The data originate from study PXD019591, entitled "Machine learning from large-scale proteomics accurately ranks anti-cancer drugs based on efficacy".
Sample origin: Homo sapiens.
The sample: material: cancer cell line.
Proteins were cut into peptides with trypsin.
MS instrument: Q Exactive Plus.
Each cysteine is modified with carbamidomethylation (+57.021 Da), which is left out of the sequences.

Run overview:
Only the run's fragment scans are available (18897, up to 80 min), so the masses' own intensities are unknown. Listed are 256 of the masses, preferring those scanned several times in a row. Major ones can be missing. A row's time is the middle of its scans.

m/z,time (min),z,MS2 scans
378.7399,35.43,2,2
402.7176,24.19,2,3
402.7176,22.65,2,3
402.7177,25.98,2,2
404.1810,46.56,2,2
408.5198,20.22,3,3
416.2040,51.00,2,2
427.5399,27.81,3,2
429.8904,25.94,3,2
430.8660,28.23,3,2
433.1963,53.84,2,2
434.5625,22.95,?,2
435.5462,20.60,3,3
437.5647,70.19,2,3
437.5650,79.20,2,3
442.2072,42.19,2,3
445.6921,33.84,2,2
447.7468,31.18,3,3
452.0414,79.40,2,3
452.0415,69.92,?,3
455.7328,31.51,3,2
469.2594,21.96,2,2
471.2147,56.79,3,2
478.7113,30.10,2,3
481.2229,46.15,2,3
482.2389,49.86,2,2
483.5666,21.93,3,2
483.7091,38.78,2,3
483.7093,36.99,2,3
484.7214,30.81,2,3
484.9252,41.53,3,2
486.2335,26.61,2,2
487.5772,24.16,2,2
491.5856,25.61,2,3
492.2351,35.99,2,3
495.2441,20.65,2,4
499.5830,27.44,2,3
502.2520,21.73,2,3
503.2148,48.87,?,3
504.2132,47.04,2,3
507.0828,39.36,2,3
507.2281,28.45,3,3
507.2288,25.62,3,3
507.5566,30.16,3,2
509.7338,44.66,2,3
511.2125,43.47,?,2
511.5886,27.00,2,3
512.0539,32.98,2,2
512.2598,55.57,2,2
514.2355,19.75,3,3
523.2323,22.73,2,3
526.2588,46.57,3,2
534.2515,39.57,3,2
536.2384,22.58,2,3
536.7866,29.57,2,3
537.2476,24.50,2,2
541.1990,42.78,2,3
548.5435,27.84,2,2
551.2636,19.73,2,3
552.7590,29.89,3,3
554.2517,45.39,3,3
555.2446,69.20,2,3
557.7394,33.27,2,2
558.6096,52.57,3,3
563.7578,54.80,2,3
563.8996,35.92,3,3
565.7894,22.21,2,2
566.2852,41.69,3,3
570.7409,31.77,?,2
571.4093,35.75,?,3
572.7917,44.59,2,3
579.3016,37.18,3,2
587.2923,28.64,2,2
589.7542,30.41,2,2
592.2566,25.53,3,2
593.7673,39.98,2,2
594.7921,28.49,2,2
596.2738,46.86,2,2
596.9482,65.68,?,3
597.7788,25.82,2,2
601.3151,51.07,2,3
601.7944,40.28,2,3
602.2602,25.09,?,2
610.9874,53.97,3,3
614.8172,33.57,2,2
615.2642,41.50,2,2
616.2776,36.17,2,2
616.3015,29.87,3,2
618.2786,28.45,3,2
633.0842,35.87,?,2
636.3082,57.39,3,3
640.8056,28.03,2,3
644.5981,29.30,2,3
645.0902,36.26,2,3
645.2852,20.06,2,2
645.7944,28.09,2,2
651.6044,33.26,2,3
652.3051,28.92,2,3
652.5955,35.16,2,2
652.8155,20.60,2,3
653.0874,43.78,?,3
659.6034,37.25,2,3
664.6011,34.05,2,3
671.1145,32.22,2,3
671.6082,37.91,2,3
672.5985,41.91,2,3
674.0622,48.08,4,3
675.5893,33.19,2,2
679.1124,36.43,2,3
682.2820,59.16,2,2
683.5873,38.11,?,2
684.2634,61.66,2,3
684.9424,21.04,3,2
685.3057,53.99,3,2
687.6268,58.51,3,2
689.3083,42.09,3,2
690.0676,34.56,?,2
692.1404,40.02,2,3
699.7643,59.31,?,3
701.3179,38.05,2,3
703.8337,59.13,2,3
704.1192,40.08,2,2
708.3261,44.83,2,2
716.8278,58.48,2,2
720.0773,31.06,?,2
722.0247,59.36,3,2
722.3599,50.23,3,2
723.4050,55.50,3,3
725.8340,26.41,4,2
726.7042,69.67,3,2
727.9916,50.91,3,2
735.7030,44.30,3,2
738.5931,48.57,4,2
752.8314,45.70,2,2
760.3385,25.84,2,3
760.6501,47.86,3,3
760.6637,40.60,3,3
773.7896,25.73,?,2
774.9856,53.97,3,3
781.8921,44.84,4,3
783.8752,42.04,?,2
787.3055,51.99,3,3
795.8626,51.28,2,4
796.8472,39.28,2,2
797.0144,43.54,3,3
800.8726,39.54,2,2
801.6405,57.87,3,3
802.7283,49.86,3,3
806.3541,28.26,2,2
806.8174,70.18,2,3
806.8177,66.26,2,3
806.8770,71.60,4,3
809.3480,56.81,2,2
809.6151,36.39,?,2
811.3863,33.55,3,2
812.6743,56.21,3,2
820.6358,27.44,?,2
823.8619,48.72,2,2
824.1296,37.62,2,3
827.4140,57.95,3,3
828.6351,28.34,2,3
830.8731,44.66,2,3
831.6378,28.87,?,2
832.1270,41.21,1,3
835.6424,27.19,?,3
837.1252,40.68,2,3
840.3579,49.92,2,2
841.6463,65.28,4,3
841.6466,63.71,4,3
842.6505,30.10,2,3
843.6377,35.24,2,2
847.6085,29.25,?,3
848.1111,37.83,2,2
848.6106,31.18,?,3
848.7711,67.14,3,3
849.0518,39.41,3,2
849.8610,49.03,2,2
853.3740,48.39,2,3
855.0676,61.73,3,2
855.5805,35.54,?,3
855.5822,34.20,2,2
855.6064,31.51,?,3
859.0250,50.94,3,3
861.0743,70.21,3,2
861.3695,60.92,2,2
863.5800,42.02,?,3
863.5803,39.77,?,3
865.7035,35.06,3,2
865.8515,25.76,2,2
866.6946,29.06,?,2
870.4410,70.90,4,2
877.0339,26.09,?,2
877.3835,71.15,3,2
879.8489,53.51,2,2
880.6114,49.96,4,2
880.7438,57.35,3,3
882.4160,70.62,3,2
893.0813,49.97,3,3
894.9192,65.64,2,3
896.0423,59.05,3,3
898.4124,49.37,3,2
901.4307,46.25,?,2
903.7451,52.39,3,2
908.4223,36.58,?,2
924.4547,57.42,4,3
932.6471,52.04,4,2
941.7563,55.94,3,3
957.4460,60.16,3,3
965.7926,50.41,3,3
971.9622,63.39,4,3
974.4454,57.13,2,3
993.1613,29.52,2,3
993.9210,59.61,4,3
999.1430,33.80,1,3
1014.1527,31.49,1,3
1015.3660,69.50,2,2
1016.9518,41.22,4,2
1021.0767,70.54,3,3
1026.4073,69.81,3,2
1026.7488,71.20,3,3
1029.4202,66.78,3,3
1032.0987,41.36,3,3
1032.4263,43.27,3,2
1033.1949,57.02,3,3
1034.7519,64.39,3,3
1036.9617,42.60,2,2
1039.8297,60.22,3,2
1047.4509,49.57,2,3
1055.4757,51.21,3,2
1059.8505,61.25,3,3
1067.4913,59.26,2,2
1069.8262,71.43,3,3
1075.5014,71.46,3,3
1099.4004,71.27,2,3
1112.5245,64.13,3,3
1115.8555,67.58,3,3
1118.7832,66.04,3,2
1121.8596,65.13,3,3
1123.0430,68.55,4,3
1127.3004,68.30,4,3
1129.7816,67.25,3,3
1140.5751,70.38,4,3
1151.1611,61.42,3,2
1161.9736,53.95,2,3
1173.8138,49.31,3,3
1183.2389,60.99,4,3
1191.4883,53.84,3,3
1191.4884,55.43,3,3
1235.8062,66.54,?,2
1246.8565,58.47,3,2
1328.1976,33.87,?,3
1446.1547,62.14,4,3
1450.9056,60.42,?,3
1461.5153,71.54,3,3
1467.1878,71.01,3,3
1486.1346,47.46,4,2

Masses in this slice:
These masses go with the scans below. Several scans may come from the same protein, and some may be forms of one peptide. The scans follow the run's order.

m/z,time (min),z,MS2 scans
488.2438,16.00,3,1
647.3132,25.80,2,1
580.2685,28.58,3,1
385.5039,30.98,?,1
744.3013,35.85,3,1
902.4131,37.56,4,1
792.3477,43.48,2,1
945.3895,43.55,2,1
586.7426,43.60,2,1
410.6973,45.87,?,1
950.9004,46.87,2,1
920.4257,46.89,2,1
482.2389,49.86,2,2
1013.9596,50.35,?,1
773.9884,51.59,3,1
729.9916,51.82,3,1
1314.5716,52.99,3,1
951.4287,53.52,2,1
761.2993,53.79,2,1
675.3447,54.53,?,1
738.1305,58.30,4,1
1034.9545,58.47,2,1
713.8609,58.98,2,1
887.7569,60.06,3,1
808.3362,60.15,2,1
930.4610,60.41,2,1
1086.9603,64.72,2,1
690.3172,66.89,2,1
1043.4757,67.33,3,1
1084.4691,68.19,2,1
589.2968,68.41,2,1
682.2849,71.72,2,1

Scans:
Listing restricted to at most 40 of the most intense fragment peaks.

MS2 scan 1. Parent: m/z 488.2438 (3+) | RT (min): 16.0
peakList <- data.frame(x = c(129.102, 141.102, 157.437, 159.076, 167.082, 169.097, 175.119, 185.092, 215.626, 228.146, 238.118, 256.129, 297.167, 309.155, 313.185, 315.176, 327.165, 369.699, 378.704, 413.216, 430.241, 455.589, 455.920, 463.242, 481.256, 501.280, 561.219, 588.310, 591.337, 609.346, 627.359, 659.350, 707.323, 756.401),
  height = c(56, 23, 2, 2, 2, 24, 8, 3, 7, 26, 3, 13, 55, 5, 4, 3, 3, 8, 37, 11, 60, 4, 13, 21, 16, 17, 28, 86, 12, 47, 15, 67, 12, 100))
Peptide call: RAS(ph)PSKPASAPASR (confidence 0.95)
Protein: Microtubule-associated protein 4 (MAP4, P27816)
Peak labels:
141.10	internal PA-CO
159.08	internal AS
167.08	internal PS-H2O
169.10	internal PA
175.12	y1
185.09	internal PS
215.63	y4^2+
228.15	b2
238.12	internal PAS-H2O
256.13	internal PAS
297.17	b3-H3PO4
313.19	internal PSK
315.18	y3-H2O
327.17	internal PASA
369.70	y8-H2O^2+
378.70	y8^2+
413.22	y4-NH3
430.24	y4
455.59	p-H3PO4^3+
481.26	b5-H3PO4
501.28	y5
561.22	b5-H2O
588.31	y6
609.35	b6-H3PO4
659.35	y7
707.32	b6
756.40	y8

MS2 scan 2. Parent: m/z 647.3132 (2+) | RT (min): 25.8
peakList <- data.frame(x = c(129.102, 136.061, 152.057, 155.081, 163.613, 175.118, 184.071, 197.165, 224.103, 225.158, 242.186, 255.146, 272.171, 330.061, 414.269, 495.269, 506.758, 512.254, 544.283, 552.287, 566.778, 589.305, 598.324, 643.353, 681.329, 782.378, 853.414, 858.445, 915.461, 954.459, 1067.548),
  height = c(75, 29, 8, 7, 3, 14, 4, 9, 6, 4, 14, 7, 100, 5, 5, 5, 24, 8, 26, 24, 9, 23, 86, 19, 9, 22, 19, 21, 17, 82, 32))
Peptide call: KLTATEGPGS(ph)PR (confidence 0.99)
Protein: RBBP8 N-terminal-like protein (RBBP8NL, Q8NC74)
Peak labels:
155.08	internal GP
175.12	y1
225.16	b2-NH3
242.19	b2
255.15	y2-NH3
272.17	y2
414.27	b4
495.27	y5-H3PO4
552.29	y6-H3PO4
598.32	p-H3PO4^2+
681.33	y7-H3PO4
782.38	y8-H3PO4
853.41	y9-H3PO4
954.46	y10-H3PO4
1067.55	y11-H3PO4

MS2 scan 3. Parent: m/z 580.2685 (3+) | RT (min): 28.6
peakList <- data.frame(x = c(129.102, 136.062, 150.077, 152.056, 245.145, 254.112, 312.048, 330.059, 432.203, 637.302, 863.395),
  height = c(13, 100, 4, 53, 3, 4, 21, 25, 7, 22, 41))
Peptide call: LS(ph)GKPQNAPEGYQNR (confidence 0.60)
Protein: Cell division cycle protein 20 homolog (CDC20, Q12834), if the peptide is right
Peak labels:
432.20	y7^2+
637.30	y5
863.40	y7

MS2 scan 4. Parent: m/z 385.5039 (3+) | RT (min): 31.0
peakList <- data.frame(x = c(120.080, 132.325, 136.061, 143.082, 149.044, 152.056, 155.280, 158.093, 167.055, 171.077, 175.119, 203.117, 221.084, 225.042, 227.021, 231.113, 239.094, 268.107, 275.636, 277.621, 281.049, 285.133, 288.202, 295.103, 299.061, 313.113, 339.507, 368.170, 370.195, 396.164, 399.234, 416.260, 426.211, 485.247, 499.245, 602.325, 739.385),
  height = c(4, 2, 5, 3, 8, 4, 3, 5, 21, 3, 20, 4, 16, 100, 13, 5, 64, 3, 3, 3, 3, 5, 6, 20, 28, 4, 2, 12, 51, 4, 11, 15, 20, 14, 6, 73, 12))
Peptide call: ST(ph)FHGEQLR (confidence 0.80) or S(ph)TFHGEQLR (confidence 0.15)
Protein: Serine/threonine-protein kinase MARK1 (MARK1, Q9P0L2)
Peak labels, taking the likeliest candidate:
120.08	imm F
158.09	y1-NH3
171.08	b2-H3PO4
175.12	y1
288.20	y2
370.20	y6^2+
399.23	y3-NH3
416.26	y3
485.25	y8-H3PO4^2+
602.33	y5
739.39	y6

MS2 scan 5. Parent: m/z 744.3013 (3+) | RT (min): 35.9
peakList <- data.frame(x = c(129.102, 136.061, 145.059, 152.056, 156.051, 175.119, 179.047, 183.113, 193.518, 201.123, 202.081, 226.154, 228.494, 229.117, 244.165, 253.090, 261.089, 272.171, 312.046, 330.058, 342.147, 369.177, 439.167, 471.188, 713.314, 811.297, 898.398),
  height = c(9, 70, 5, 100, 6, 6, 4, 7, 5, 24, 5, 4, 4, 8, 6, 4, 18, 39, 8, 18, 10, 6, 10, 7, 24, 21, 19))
Peptide call: EVMESAVGNSSGSGQNEES(ph)PR (confidence 0.90)
Protein: F-box only protein 28 (FBXO28, Q9NVF7)
Peak labels:
175.12	y1
201.12	a2
202.08	internal GSG
229.12	b2
272.17	y2
342.15	b3-H2O
439.17	y3
471.19	b4-H2O
713.31	y6-H3PO4
811.30	y6
898.40	y8-H3PO4

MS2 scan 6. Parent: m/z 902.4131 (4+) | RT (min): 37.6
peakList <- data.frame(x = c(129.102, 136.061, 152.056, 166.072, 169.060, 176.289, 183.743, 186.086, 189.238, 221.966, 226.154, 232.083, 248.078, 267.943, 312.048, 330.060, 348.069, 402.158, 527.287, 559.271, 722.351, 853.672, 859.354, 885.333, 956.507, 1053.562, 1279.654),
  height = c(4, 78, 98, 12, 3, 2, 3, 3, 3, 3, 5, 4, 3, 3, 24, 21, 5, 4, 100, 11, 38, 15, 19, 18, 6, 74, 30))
Peptide call: GQDTPKPAGQHGSLS(ph)PAAAHTAS(ph)PEPPTQSGPLTR (confidence 0.40) or GQDTPKPAGQHGSLS(ph)PAAAHT(ph)ASPEPPTQSGPLTR (confidence 0.05) or GQDTPKPAGQHGS(ph)LSPAAAHTAS(ph)PEPPTQSGPLTR (confidence 0.05)
Protein: RBBP8 N-terminal-like protein (RBBP8NL, Q8NC74), if the peptide is right
Peak labels, taking the likeliest candidate:
169.06	b2-NH3
186.09	b2
226.15	internal PK
402.16	b4
527.29	y10^2+
559.27	b11^2+
722.35	b15-H3PO4^2+
956.51	y9
1053.56	y10
1279.65	y12

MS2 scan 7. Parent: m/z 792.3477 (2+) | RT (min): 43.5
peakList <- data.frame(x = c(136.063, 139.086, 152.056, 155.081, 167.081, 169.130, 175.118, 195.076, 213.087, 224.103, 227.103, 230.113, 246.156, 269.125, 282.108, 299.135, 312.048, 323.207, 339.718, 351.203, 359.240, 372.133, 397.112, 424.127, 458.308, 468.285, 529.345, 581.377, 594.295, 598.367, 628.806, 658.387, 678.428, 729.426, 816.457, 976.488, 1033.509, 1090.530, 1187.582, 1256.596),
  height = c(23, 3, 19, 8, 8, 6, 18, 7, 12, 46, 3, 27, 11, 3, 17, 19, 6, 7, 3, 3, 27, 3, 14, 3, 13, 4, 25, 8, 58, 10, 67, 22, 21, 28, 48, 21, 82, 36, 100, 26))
Peptide call: TQS(ph)PGGCSAEAVLAR (confidence 0.99)
Protein: Protein HEXIM2 (HEXIM2, Q96MH2)
Peak labels:
155.08	internal PG
175.12	y1
213.09	b2-NH3
230.11	b2
246.16	y2
299.14	b3-H3PO4
359.24	y3
372.13	internal PGGC
397.11	b3
458.31	y4
529.35	y5
594.30	y12^2+
628.81	y13-H3PO4^2+
658.39	y6
729.43	y7
816.46	y8
976.49	y9
1033.51	y10
1090.53	y11
1187.58	y12
1256.60	y13-H3PO4

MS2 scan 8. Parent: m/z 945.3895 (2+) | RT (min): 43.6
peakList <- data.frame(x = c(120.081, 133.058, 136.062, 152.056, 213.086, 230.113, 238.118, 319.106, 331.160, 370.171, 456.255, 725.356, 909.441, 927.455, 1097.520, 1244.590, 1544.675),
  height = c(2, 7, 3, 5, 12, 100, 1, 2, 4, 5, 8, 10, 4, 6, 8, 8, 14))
Peptide call: EGLRPGDTTS(ph)TFCGTPN (confidence 0.50) or EGLRPGDTTST(ph)FCGTPN (confidence 0.25) or EGLRPGDT(ph)TSTFCGTPN (confidence 0.05)
Protein: Protein kinase C iota type (PRKCI, P41743), if the peptide is right
Peak labels, taking the likeliest candidate:
120.08	imm F
213.09	y2-NH3
230.11	y2
319.11	internal CGT
331.16	y3
370.17	y4-H2O
456.26	b4
725.36	b7
909.44	b9-H2O
927.46	b9
1097.52	b11-H3PO4
1244.59	b12-H3PO4

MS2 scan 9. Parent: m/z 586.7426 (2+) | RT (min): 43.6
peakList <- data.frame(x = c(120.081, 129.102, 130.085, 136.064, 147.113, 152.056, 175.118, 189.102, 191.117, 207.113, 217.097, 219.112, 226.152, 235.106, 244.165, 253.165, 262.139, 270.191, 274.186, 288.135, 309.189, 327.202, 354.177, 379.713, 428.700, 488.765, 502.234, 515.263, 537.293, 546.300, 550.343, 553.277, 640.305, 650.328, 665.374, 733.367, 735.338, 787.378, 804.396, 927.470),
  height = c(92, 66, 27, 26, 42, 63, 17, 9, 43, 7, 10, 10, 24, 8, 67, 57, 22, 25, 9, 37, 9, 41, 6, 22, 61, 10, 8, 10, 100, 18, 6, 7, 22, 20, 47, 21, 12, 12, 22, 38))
Peptide call: AFS(ph)FSKT(ph)PK (confidence 0.99)
Protein: Protein ECT2 (ECT2, Q9H8V3)
Peak labels:
120.08	imm F
129.10	y1-H2O
130.09	y1-NH3
147.11	y1
191.12	a2
207.11	internal FS-CO
217.10	internal FS-H2O
219.11	b2
235.11	internal FS
244.17	y2
288.14	b3-H3PO4
327.20	y3-H3PO4
428.70	y7-H3PO4^2+
502.23	y8-H3PO4^2+
553.28	y4
640.31	y5
650.33	b6-H3PO4
787.38	y6

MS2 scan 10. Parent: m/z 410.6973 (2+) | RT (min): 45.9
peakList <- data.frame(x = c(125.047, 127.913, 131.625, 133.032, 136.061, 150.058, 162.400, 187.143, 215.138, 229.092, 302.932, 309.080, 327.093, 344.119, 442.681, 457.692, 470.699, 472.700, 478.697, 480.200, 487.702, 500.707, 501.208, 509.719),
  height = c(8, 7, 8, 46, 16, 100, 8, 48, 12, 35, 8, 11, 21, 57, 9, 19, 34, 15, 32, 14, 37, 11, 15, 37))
Peptide call: not identified

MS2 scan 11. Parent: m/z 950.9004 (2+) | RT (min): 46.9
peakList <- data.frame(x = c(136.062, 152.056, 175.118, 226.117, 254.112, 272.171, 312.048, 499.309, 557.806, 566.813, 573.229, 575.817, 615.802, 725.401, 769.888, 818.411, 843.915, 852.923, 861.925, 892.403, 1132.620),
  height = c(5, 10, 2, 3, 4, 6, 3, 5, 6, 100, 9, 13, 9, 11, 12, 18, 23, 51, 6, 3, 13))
Peptide call: S(ph)PSFGDPQLS(ph)PEARPR (confidence 0.98)
Protein: a variant or close relative of Supervillin (SVIL, O95425)
Peak labels:
175.12	y1
226.12	internal PQ
254.11	b3-H3PO4
272.17	y2
499.31	y4
566.81	y10-H3PO4^2+
573.23	b6-H3PO4
615.80	y10^2+
725.40	y6
769.89	y14-H3PO4^2+
818.41	y15-H3PO4^2+
892.40	y7
1132.62	y10-H3PO4

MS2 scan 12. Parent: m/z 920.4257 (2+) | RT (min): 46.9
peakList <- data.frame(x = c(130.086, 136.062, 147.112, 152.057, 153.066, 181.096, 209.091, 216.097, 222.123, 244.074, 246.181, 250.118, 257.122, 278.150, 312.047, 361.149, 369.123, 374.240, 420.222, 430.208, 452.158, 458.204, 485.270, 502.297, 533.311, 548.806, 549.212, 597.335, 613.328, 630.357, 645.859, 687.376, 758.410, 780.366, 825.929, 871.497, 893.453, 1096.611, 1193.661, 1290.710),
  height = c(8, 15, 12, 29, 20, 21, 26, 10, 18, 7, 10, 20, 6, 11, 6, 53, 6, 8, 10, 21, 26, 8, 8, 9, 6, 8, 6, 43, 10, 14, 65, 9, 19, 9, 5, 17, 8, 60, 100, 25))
Peptide call: (pyro)-QPCT(ph)PPPQLQQQQVK (confidence 0.99)
Protein: Cornifin-B (SPRR1B, P22528)
Peak labels:
130.09	y1-NH3
147.11	y1
181.10	a2
209.09	b2
246.18	y2
257.12	internal QQ
369.12	b3
374.24	y3
420.22	internal PPPQ
452.16	b4-H3PO4
485.27	y4-NH3
502.30	y4
548.81	y9^2+
549.21	b5-H3PO4
597.34	y10^2+
613.33	y5-NH3
630.36	y5
645.86	y11^2+
687.38	y12-H3PO4^2+
758.41	y6
871.50	y7
1096.61	y9
1193.66	y10
1290.71	y11

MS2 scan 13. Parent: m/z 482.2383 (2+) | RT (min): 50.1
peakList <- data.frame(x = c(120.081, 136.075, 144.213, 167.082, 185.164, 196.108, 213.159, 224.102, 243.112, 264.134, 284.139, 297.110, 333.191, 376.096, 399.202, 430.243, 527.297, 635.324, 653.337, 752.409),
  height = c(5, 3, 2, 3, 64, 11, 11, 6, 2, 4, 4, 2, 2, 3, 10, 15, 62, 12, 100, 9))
Peptide call: LVGS(ph)PPWK (confidence 0.99)
Protein: RPA-interacting protein (RPAIN, Q86UA6)
Peak labels:
185.16	a2
213.16	b2
284.14	internal PW
333.19	y2
430.24	y3
527.30	y4
653.34	y6-H3PO4
752.41	y7-H3PO4

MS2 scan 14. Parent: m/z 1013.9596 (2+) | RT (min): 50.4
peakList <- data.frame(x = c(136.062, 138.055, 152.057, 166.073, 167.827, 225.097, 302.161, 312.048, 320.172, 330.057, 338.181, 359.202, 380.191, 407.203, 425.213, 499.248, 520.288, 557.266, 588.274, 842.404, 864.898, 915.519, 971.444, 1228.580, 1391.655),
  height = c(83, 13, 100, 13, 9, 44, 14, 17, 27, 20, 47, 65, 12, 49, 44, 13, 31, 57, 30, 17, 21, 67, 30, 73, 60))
Peptide call: ISHSLYSGIEGLDES(ph)PSR (confidence 0.98)
Protein: Partitioning defective 3 homolog (PARD3, Q8TEW0)
Peak labels:
225.10	internal SH
320.17	b3-H2O
338.18	b3
359.20	y3
407.20	b4-H2O
425.21	b4
520.29	b5-H2O
557.27	y5-H3PO4
842.40	y8-H3PO4
864.90	y16-H3PO4^2+
971.44	y9-H3PO4
1228.58	y12-H3PO4
1391.66	y13-H3PO4

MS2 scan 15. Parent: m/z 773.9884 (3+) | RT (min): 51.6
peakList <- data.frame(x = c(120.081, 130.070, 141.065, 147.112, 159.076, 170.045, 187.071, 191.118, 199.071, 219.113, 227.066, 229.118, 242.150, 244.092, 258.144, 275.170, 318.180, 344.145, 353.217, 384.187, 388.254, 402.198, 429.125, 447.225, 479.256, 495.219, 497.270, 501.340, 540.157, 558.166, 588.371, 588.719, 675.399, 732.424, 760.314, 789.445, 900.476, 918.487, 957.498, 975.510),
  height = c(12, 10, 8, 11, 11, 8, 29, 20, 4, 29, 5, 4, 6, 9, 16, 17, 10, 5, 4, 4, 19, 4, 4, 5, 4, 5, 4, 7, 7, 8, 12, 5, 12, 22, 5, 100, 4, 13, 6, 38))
Peptide call: AFVEDS(ph)EDEDGAGEGGSSLLQK (confidence 0.99)
Protein: Protein KRI1 homolog (KRI1, Q8N9T8)
Peak labels:
120.08	imm F
147.11	y1
159.08	internal GE-CO
187.07	internal GE
191.12	a2
219.11	b2
229.12	internal VE
242.15	internal LQ
244.09	internal DGA
258.14	y2-NH3
275.17	y2
318.18	b3
344.15	internal VED
388.25	y3
447.23	b4
479.26	y10-H2O^2+
501.34	y4
588.37	y5
675.40	y6
732.42	y7
760.31	b7-H3PO4
789.45	y8
900.48	y9-H2O
918.49	y9
957.50	y10-H2O
975.51	y10

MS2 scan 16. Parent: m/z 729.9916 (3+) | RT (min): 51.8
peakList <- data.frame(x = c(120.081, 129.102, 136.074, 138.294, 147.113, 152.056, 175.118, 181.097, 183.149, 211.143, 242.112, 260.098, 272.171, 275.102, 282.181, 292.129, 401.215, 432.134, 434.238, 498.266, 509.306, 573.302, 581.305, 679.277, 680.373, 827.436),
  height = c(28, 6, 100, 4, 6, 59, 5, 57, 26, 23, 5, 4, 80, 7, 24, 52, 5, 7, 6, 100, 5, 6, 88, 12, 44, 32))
Peptide call: YQPLASTASDNDFVT(ph)PEPR (confidence 0.99)
Protein: Condensin complex subunit 1 (NCAPD2, Q15021)
Peak labels:
120.08	imm F
136.07	imm Y
175.12	y1
183.15	internal PL-CO
211.14	internal PL
272.17	y2
275.10	b2-NH3
282.18	internal PLA
292.13	b2
401.22	y3
432.13	internal SDND
498.27	y4
573.30	b5
581.31	y5-H3PO4
679.28	y5
680.37	y6-H3PO4
827.44	y7-H3PO4

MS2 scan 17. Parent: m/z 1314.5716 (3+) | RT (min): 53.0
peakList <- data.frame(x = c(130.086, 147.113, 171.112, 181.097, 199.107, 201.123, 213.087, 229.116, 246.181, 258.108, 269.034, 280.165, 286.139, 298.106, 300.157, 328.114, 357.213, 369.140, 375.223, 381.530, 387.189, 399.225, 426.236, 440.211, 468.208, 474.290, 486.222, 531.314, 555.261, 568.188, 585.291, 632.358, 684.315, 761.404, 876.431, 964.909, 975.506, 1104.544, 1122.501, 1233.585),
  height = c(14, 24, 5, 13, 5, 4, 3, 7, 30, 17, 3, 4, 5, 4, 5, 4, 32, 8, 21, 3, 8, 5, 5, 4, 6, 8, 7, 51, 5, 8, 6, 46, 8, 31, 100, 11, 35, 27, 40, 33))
Peptide call: unidentified

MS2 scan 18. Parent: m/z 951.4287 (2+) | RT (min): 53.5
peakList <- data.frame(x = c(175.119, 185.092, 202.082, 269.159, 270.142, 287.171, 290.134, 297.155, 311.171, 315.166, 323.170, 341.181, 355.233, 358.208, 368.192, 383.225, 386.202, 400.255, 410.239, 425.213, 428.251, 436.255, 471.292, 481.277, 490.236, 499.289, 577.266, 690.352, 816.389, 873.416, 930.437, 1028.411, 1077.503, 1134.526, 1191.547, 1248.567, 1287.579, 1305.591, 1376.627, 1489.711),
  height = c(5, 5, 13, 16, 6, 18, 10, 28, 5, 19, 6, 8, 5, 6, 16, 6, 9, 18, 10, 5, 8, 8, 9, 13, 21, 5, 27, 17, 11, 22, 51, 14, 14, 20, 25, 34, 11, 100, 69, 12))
Peptide call: GGSLLAGGGGFGGGS(ph)LSGGGGSR (confidence 0.99)
Protein: Keratin, type I cytoskeletal 15 (KRT15, P19012) (or a close relative), a common contaminant
Peak labels:
175.12	y1
202.08	b3
287.17	a4
297.16	b4-H2O
315.17	b4
355.23	internal LLAG
400.26	a5
410.24	b5-H2O
428.25	b5
471.29	a6
481.28	b6-H2O
490.24	y6
499.29	b6
577.27	y7
690.35	y8
816.39	y10-H3PO4
873.42	y11-H3PO4
930.44	y12-H3PO4
1028.41	y12
1077.50	y13-H3PO4
1134.53	y14-H3PO4
1191.55	y15-H3PO4
1248.57	y16-H3PO4
1305.59	y17-H3PO4
1376.63	y18-H3PO4
1489.71	y19-H3PO4

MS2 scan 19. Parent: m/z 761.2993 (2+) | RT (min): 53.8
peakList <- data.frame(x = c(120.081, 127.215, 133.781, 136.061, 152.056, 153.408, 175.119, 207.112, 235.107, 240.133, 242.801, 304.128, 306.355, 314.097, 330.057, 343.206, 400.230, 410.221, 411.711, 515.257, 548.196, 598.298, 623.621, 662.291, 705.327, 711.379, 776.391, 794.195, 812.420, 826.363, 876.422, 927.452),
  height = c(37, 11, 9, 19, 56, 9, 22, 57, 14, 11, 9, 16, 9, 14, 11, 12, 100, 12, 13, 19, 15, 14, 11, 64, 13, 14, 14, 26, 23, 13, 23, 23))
Peptide call: SFS(ph)EDTLM(ox)DGPAR (confidence 0.98)
Protein: SH2 domain-containing protein 3A (SH2D3A, Q9BRG2)
Peak labels:
120.08	imm F
175.12	y1
207.11	a2
235.11	b2
304.13	b3-H3PO4
343.21	y3
400.23	y4
515.26	y5
548.20	b5-H3PO4
662.29	y6
711.38	y7-CH4SO
812.42	y8-CH4SO
876.42	y8
927.45	y9-CH4SO

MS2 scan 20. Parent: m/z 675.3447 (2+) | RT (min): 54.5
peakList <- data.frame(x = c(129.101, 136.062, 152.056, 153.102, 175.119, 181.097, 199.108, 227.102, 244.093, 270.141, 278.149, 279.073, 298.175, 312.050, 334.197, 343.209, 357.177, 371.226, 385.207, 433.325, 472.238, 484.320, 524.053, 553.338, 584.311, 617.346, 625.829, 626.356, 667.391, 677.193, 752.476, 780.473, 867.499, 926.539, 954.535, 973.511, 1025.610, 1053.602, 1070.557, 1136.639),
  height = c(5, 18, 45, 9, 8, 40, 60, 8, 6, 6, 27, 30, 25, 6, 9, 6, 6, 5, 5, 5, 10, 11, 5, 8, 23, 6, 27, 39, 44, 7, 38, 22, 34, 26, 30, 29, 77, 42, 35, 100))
Peptide call: RVSPLNLSSVT(ph)P (confidence 0.99)
Protein: Cell division cycle protein 23 homolog (CDC23, Q9UJX2)
Peak labels:
199.11	y2-H3PO4
279.07	y2-H2O
298.18	y3-H3PO4
334.20	b6^2+
343.21	b3
385.21	y4-H3PO4
472.24	y5-H3PO4
553.34	b5
626.36	p-H3PO4^2+
667.39	b6
752.48	a7
780.47	b7
867.50	b8
926.54	a9
954.54	b9
1025.61	a10
1053.60	b10
1136.64	b11-H3PO4

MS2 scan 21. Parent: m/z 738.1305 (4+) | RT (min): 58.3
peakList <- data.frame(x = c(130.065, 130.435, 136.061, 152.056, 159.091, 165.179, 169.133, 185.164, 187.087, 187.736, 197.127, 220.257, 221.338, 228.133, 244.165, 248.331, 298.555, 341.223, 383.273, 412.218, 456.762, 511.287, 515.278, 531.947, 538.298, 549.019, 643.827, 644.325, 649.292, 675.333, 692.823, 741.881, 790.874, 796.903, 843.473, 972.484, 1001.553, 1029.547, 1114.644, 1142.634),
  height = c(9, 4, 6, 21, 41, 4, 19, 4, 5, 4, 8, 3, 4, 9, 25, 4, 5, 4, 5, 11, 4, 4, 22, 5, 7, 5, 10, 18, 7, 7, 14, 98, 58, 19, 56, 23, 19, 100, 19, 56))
Peptide call: LIRPEYAWIVQPVSGAVYDRPGAS(ph)PK (confidence 0.90)
Protein: Nuclear pore complex protein Nup160 (NUP160, Q12769)
Peak labels:
159.09	imm W
169.13	internal PV-CO
197.13	internal PV
228.13	internal VQ
244.17	y2
383.27	b3
412.22	internal QPVS
511.29	internal PVSGAV
515.28	b8^2+
538.30	y6-H3PO4
643.83	y13-H3PO4^2+
649.29	y12^2+
692.82	y13^2+
741.88	y15-H3PO4^2+
790.87	y15^2+
843.47	b7
972.48	y9-H3PO4
1001.55	a8
1029.55	b8
1114.64	a9
1142.63	b9

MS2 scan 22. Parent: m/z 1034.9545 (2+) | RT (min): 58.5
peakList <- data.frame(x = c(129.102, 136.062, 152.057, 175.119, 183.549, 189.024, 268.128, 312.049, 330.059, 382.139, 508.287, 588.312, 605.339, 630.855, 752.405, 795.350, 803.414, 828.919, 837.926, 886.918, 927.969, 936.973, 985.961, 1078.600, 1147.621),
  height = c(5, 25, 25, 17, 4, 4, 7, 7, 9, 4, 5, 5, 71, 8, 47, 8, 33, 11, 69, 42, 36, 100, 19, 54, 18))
Peptide call: TPS(ph)SEEIS(ph)PTKFPGLYR (confidence 0.80) or T(ph)PSSEEIS(ph)PTKFPGLYR (confidence 0.10) or TPSS(ph)EEIS(ph)PTKFPGLYR (confidence 0.05)
Protein: RalA-binding protein 1 (RALBP1, Q15311)
Peak labels, taking the likeliest candidate:
175.12	y1
268.13	b3-H3PO4
508.29	y4
588.31	y5-NH3
605.34	y5
630.86	y11-H3PO4^2+
752.41	y6
803.41	y14-H3PO4^2+
886.92	y15-H3PO4^2+
985.96	p-H3PO4^2+
1078.60	y9
1147.62	y10-H3PO4

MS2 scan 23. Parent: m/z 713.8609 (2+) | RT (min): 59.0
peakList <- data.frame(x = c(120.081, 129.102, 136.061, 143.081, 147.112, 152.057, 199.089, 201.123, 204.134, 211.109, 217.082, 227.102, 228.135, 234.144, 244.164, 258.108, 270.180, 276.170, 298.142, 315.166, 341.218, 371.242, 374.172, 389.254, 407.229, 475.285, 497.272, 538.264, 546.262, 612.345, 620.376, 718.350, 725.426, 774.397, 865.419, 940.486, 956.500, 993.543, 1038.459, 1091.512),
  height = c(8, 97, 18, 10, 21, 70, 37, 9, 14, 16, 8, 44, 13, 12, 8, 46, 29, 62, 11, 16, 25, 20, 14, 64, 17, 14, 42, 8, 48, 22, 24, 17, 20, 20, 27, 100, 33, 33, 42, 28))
Peptide call: FKIPS(ph)LGWSPSK (confidence 0.55) or FKIPSLGWS(ph)PSK (confidence 0.30)
Protein: Protein AHNAK2 (AHNAK2, Q8IVF2)
Peak labels, taking the likeliest candidate:
120.08	imm F
129.10	y1-H2O
147.11	y1
234.14	y2
276.17	b2
371.24	b3-H2O
389.25	b3
725.43	b7-H3PO4
940.49	y9-H3PO4
1038.46	y9

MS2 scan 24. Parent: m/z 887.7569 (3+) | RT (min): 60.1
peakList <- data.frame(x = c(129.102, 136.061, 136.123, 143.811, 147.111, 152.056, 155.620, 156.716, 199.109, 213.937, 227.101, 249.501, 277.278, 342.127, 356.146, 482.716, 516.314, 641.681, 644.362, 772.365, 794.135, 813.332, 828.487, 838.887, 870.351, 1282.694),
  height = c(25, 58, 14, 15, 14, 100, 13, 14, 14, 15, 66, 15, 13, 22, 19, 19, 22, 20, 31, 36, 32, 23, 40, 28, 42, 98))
Peptide call: RDS(ph)FLGGGPGPEEPEDLALQLQQK (confidence 0.90)
Protein: BICD family-like cargo adapter 2 (BICDL2, A1A5D9)
Peak labels:
129.10	y1-H2O
147.11	y1
342.13	internal PED
356.15	internal PEE
516.31	y4
644.36	y5
772.37	b8-H3PO4
813.33	b7
828.49	y7
870.35	b8
1282.69	y11

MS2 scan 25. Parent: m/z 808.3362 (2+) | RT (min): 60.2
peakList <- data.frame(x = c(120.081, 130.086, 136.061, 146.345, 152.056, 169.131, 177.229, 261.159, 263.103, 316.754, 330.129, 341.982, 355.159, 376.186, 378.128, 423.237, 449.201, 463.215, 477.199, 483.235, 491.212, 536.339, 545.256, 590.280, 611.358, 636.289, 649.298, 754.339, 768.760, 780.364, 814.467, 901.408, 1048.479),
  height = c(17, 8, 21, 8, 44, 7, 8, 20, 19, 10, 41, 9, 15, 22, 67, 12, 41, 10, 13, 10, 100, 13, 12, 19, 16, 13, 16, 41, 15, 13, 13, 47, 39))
Peptide call: TTTS(ph)PFFSEDTFR (confidence 0.45) or TT(ph)TSPFFSEDTFR (confidence 0.15) or TTT(ph)SPFFSEDTFR (confidence 0.15) or T(ph)TTSPFFSEDTFR (confidence 0.15)
Protein: Zinc finger protein 827 (ZNF827, Q17R98)
Peak labels, taking the likeliest candidate:
120.08	imm F
423.24	y3
649.30	y5-H2O
754.34	y6
901.41	y7
1048.48	y8

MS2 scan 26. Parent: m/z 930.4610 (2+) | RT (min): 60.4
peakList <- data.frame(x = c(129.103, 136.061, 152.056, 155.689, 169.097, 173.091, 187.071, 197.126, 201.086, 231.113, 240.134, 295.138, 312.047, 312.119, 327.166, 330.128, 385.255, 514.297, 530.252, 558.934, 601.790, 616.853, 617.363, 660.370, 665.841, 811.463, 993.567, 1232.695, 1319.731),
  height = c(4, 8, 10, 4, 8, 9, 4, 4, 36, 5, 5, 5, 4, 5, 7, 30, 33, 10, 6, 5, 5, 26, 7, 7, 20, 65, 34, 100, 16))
Peptide call: AEELSPAALS(ph)PSLEPIR (confidence 0.99)
Protein: Rho guanine nucleotide exchange factor 5 (ARHGEF5, Q12774)
Peak labels:
169.10	internal PA
173.09	a2
201.09	b2
240.13	internal PAA
312.12	b3-H2O
327.17	internal SPAA
330.13	b3
385.26	y3
514.30	y4
616.85	y12-H3PO4^2+
660.37	y13-H3PO4^2+
665.84	y12^2+
811.46	y7
993.57	y9-H3PO4
1232.70	y12-H3PO4
1319.73	y13-H3PO4

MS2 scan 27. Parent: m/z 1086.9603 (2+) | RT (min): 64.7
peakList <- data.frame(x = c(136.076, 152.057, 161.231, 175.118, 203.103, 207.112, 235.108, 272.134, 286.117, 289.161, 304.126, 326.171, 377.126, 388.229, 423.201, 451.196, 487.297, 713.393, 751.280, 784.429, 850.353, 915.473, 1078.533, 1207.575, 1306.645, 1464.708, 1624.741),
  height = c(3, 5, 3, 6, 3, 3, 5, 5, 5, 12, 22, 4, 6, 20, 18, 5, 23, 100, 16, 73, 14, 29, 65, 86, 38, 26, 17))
Peptide call: AYS(ph)FCGTVEYMAPEVVNR (confidence 0.99)
Protein: Ribosomal protein S6 kinase alpha-3 (RPS6KA3, P51812) (or a close relative)
Peak labels:
136.08	imm Y
175.12	y1
207.11	a2
235.11	b2
272.13	y2-NH3
289.16	y2
304.13	b3-H3PO4
326.17	internal PEV
388.23	y3
451.20	b4-H3PO4
487.30	y4
713.39	y6
784.43	y7
915.47	y8
1078.53	y9
1207.58	y10
1306.65	y11
1464.71	y13
1624.74	y14

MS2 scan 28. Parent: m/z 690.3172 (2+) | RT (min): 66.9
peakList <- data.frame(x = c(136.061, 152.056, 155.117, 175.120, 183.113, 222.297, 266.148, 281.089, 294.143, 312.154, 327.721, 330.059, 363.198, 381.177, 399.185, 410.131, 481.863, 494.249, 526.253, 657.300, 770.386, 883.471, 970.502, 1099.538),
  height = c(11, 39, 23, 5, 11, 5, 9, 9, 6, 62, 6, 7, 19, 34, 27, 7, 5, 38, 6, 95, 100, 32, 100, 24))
Peptide call: S(ph)LESLIYMSTR (confidence 0.99)
Protein: Sciellin (SCEL, O95171)
Peak labels:
175.12	y1
183.11	b2-H3PO4
281.09	b2
312.15	b3-H3PO4
363.20	y3
399.19	b4-H3PO4
410.13	b3
657.30	y5
770.39	y6
883.47	y7
970.50	y8
1099.54	y9

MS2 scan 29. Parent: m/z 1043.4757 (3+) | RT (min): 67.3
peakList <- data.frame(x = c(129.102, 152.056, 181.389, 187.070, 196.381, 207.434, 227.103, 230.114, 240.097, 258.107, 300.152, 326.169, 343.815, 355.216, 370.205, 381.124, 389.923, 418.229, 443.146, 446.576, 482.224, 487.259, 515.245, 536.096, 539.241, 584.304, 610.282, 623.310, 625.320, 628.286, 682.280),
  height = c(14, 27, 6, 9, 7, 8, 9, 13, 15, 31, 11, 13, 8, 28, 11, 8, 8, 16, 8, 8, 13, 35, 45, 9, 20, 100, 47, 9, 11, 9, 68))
Peptide call: EGLEQALPSGKPSS(ph)PVELDLFGDPS(ph)PSSK (confidence 0.35) or EGLEQALPS(ph)GKPSSPVELDLFGDPS(ph)PSSK (confidence 0.10) or EGLEQALPSGKPS(ph)SPVELDLFGDPS(ph)PSSK (confidence 0.10)
Protein: Epsin-3 (EPN3, Q9H201), if the peptide is right
Peak labels, taking the likeliest candidate:
129.10	y1-H2O
187.07	b2
230.11	internal EQ-CO
240.10	internal EQ-H2O
258.11	internal EQ
300.15	b3
326.17	internal PVE
370.21	internal PSGK
418.23	y4
487.26	y5-H3PO4
539.24	b5-H2O
584.30	y6-H3PO4
610.28	b6-H2O
628.29	b6
682.28	y6

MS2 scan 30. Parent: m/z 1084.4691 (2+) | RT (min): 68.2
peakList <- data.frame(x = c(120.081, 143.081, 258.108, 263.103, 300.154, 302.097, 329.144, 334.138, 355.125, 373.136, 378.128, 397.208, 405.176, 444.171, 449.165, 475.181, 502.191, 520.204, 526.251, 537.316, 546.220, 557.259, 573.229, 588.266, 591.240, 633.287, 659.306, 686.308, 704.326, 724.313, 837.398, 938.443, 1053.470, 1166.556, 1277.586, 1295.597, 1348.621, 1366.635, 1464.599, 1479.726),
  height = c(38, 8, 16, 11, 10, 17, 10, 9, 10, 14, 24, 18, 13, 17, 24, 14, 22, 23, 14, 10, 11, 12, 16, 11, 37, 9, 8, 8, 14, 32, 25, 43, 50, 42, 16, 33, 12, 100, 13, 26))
Peptide call: AAFDDAIAELDTLS(ph)EESYK (confidence 0.98)
Protein: 14-3-3 protein epsilon (YWHAE, P62258)
Peak labels:
120.08	imm F
143.08	b2
263.10	internal FD
300.15	internal DAI
302.10	internal DDA
334.14	internal AFD
378.13	internal FDD
397.21	y3
405.18	b4
449.17	internal AFDD
502.19	b5-H2O
520.20	b5
526.25	y4
573.23	b6-H2O
591.24	b6
686.31	b7-H2O
704.33	b7
724.31	y6-H3PO4
837.40	y7-H3PO4
938.44	y8-H3PO4
1053.47	y9-H3PO4
1166.56	y10-H3PO4
1295.60	y11-H3PO4
1366.64	y12-H3PO4
1479.73	y13-H3PO4

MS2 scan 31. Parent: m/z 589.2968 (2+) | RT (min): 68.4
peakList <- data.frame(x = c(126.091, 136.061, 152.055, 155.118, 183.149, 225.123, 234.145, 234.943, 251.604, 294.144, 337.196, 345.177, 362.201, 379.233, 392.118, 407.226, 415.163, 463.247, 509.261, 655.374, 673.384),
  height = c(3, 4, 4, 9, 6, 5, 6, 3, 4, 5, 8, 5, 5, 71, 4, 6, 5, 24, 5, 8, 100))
Peptide call: (pyro)-QLS(ph)LPLTQSK (confidence 0.99)
Protein: Myotubularin-related protein 12 (MTMR12, Q9C0I1)
Peak labels:
225.12	b2
234.15	y2
294.14	b3-H3PO4
337.20	y6^2+
345.18	y3-NH3
362.20	y3
392.12	b3
407.23	b4-H3PO4
463.25	y4
655.37	y6-H2O
673.38	y6

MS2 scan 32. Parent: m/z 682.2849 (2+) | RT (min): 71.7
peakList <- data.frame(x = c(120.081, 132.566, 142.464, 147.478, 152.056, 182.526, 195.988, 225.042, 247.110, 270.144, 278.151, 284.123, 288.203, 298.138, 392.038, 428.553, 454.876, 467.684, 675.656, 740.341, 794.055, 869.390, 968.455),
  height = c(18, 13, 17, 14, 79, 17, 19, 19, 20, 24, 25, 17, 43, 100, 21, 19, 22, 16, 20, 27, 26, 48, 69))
Peptide call: S(ph)DLVEEFWMK (confidence 0.90)
Protein: [F-actin]-monooxygenase MICAL3 (MICAL3, Q7RTP6)
Peak labels:
120.08	imm F
278.15	y2
298.14	b3-H3PO4
740.34	y5
869.39	y6
968.46	y7

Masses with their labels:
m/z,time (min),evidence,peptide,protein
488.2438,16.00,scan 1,RAS(ph)PSKPASAPASR,MAP4
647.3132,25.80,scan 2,KLTATEGPGS(ph)PR,RBBP8NL
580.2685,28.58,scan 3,LS(ph)GKPQNAPEGYQNR (uncertain),"CDC20, if the peptide is right"
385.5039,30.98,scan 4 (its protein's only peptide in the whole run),ST(ph)FHGEQLR (site uncertain),MARK1 (rests on one peptide)
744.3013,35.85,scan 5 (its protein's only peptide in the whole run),EVMESAVGNSSGSGQNEES(ph)PR,FBXO28 (rests on one peptide)
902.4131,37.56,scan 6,GQDTPKPAGQHGSLS(ph)PAAAHTAS(ph)PEPPTQSGPLTR (only a guess),"RBBP8NL, if the peptide is right"
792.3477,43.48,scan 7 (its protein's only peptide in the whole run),TQS(ph)PGGCSAEAVLAR,HEXIM2 (rests on one peptide)
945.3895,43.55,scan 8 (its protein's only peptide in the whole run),EGLRPGDTTS(ph)TFCGTPN (only a guess),"PRKCI, if the peptide is right (rests on one peptide)"
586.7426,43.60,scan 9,AFS(ph)FSKT(ph)PK,ECT2
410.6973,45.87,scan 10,unlabelled,-
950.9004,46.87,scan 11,S(ph)PSFGDPQLS(ph)PEARPR,a variant or close relative of SVIL
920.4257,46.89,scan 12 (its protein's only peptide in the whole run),(pyro)-QPCT(ph)PPPQLQQQQVK,SPRR1B (rests on one peptide)
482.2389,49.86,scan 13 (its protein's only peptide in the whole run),LVGS(ph)PPWK,RPAIN (rests on one peptide)
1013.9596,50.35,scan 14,ISHSLYSGIEGLDES(ph)PSR,PARD3
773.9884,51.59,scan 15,AFVEDS(ph)EDEDGAGEGGSSLLQK,KRI1
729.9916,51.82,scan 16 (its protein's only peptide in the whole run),YQPLASTASDNDFVT(ph)PEPR,NCAPD2 (rests on one peptide)
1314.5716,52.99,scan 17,unlabelled,-
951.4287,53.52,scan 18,GGSLLAGGGGFGGGS(ph)LSGGGGSR,"KRT15 (or a close relative), a contaminant"
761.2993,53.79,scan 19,SFS(ph)EDTLM(ox)DGPAR,SH2D3A
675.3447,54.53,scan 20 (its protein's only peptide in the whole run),RVSPLNLSSVT(ph)P,CDC23 (rests on one peptide)
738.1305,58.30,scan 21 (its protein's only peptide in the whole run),LIRPEYAWIVQPVSGAVYDRPGAS(ph)PK,NUP160 (rests on one peptide)
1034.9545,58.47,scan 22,TPS(ph)SEEIS(ph)PTKFPGLYR (site uncertain),RALBP1
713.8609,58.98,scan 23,FKIPS(ph)LGWSPSK (site uncertain),AHNAK2
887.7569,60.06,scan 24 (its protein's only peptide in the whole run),RDS(ph)FLGGGPGPEEPEDLALQLQQK,BICDL2 (rests on one peptide)
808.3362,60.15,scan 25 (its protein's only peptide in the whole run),TTTS(ph)PFFSEDTFR (site uncertain),ZNF827 (rests on one peptide)
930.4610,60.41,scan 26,AEELSPAALS(ph)PSLEPIR,ARHGEF5
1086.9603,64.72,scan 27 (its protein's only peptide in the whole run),AYS(ph)FCGTVEYMAPEVVNR,RPS6KA3 (or a close relative) (rests on one peptide)
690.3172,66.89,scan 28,S(ph)LESLIYMSTR,SCEL
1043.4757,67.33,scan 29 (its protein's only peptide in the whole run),EGLEQALPSGKPSS(ph)PVELDLFGDPS(ph)PSSK (only a guess),"EPN3, if the peptide is right (rests on one peptide)"
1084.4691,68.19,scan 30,AAFDDAIAELDTLS(ph)EESYK,YWHAE
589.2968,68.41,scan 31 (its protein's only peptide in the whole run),(pyro)-QLS(ph)LPLTQSK,MTMR12 (rests on one peptide)
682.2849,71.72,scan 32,S(ph)DLVEEFWMK,MICAL3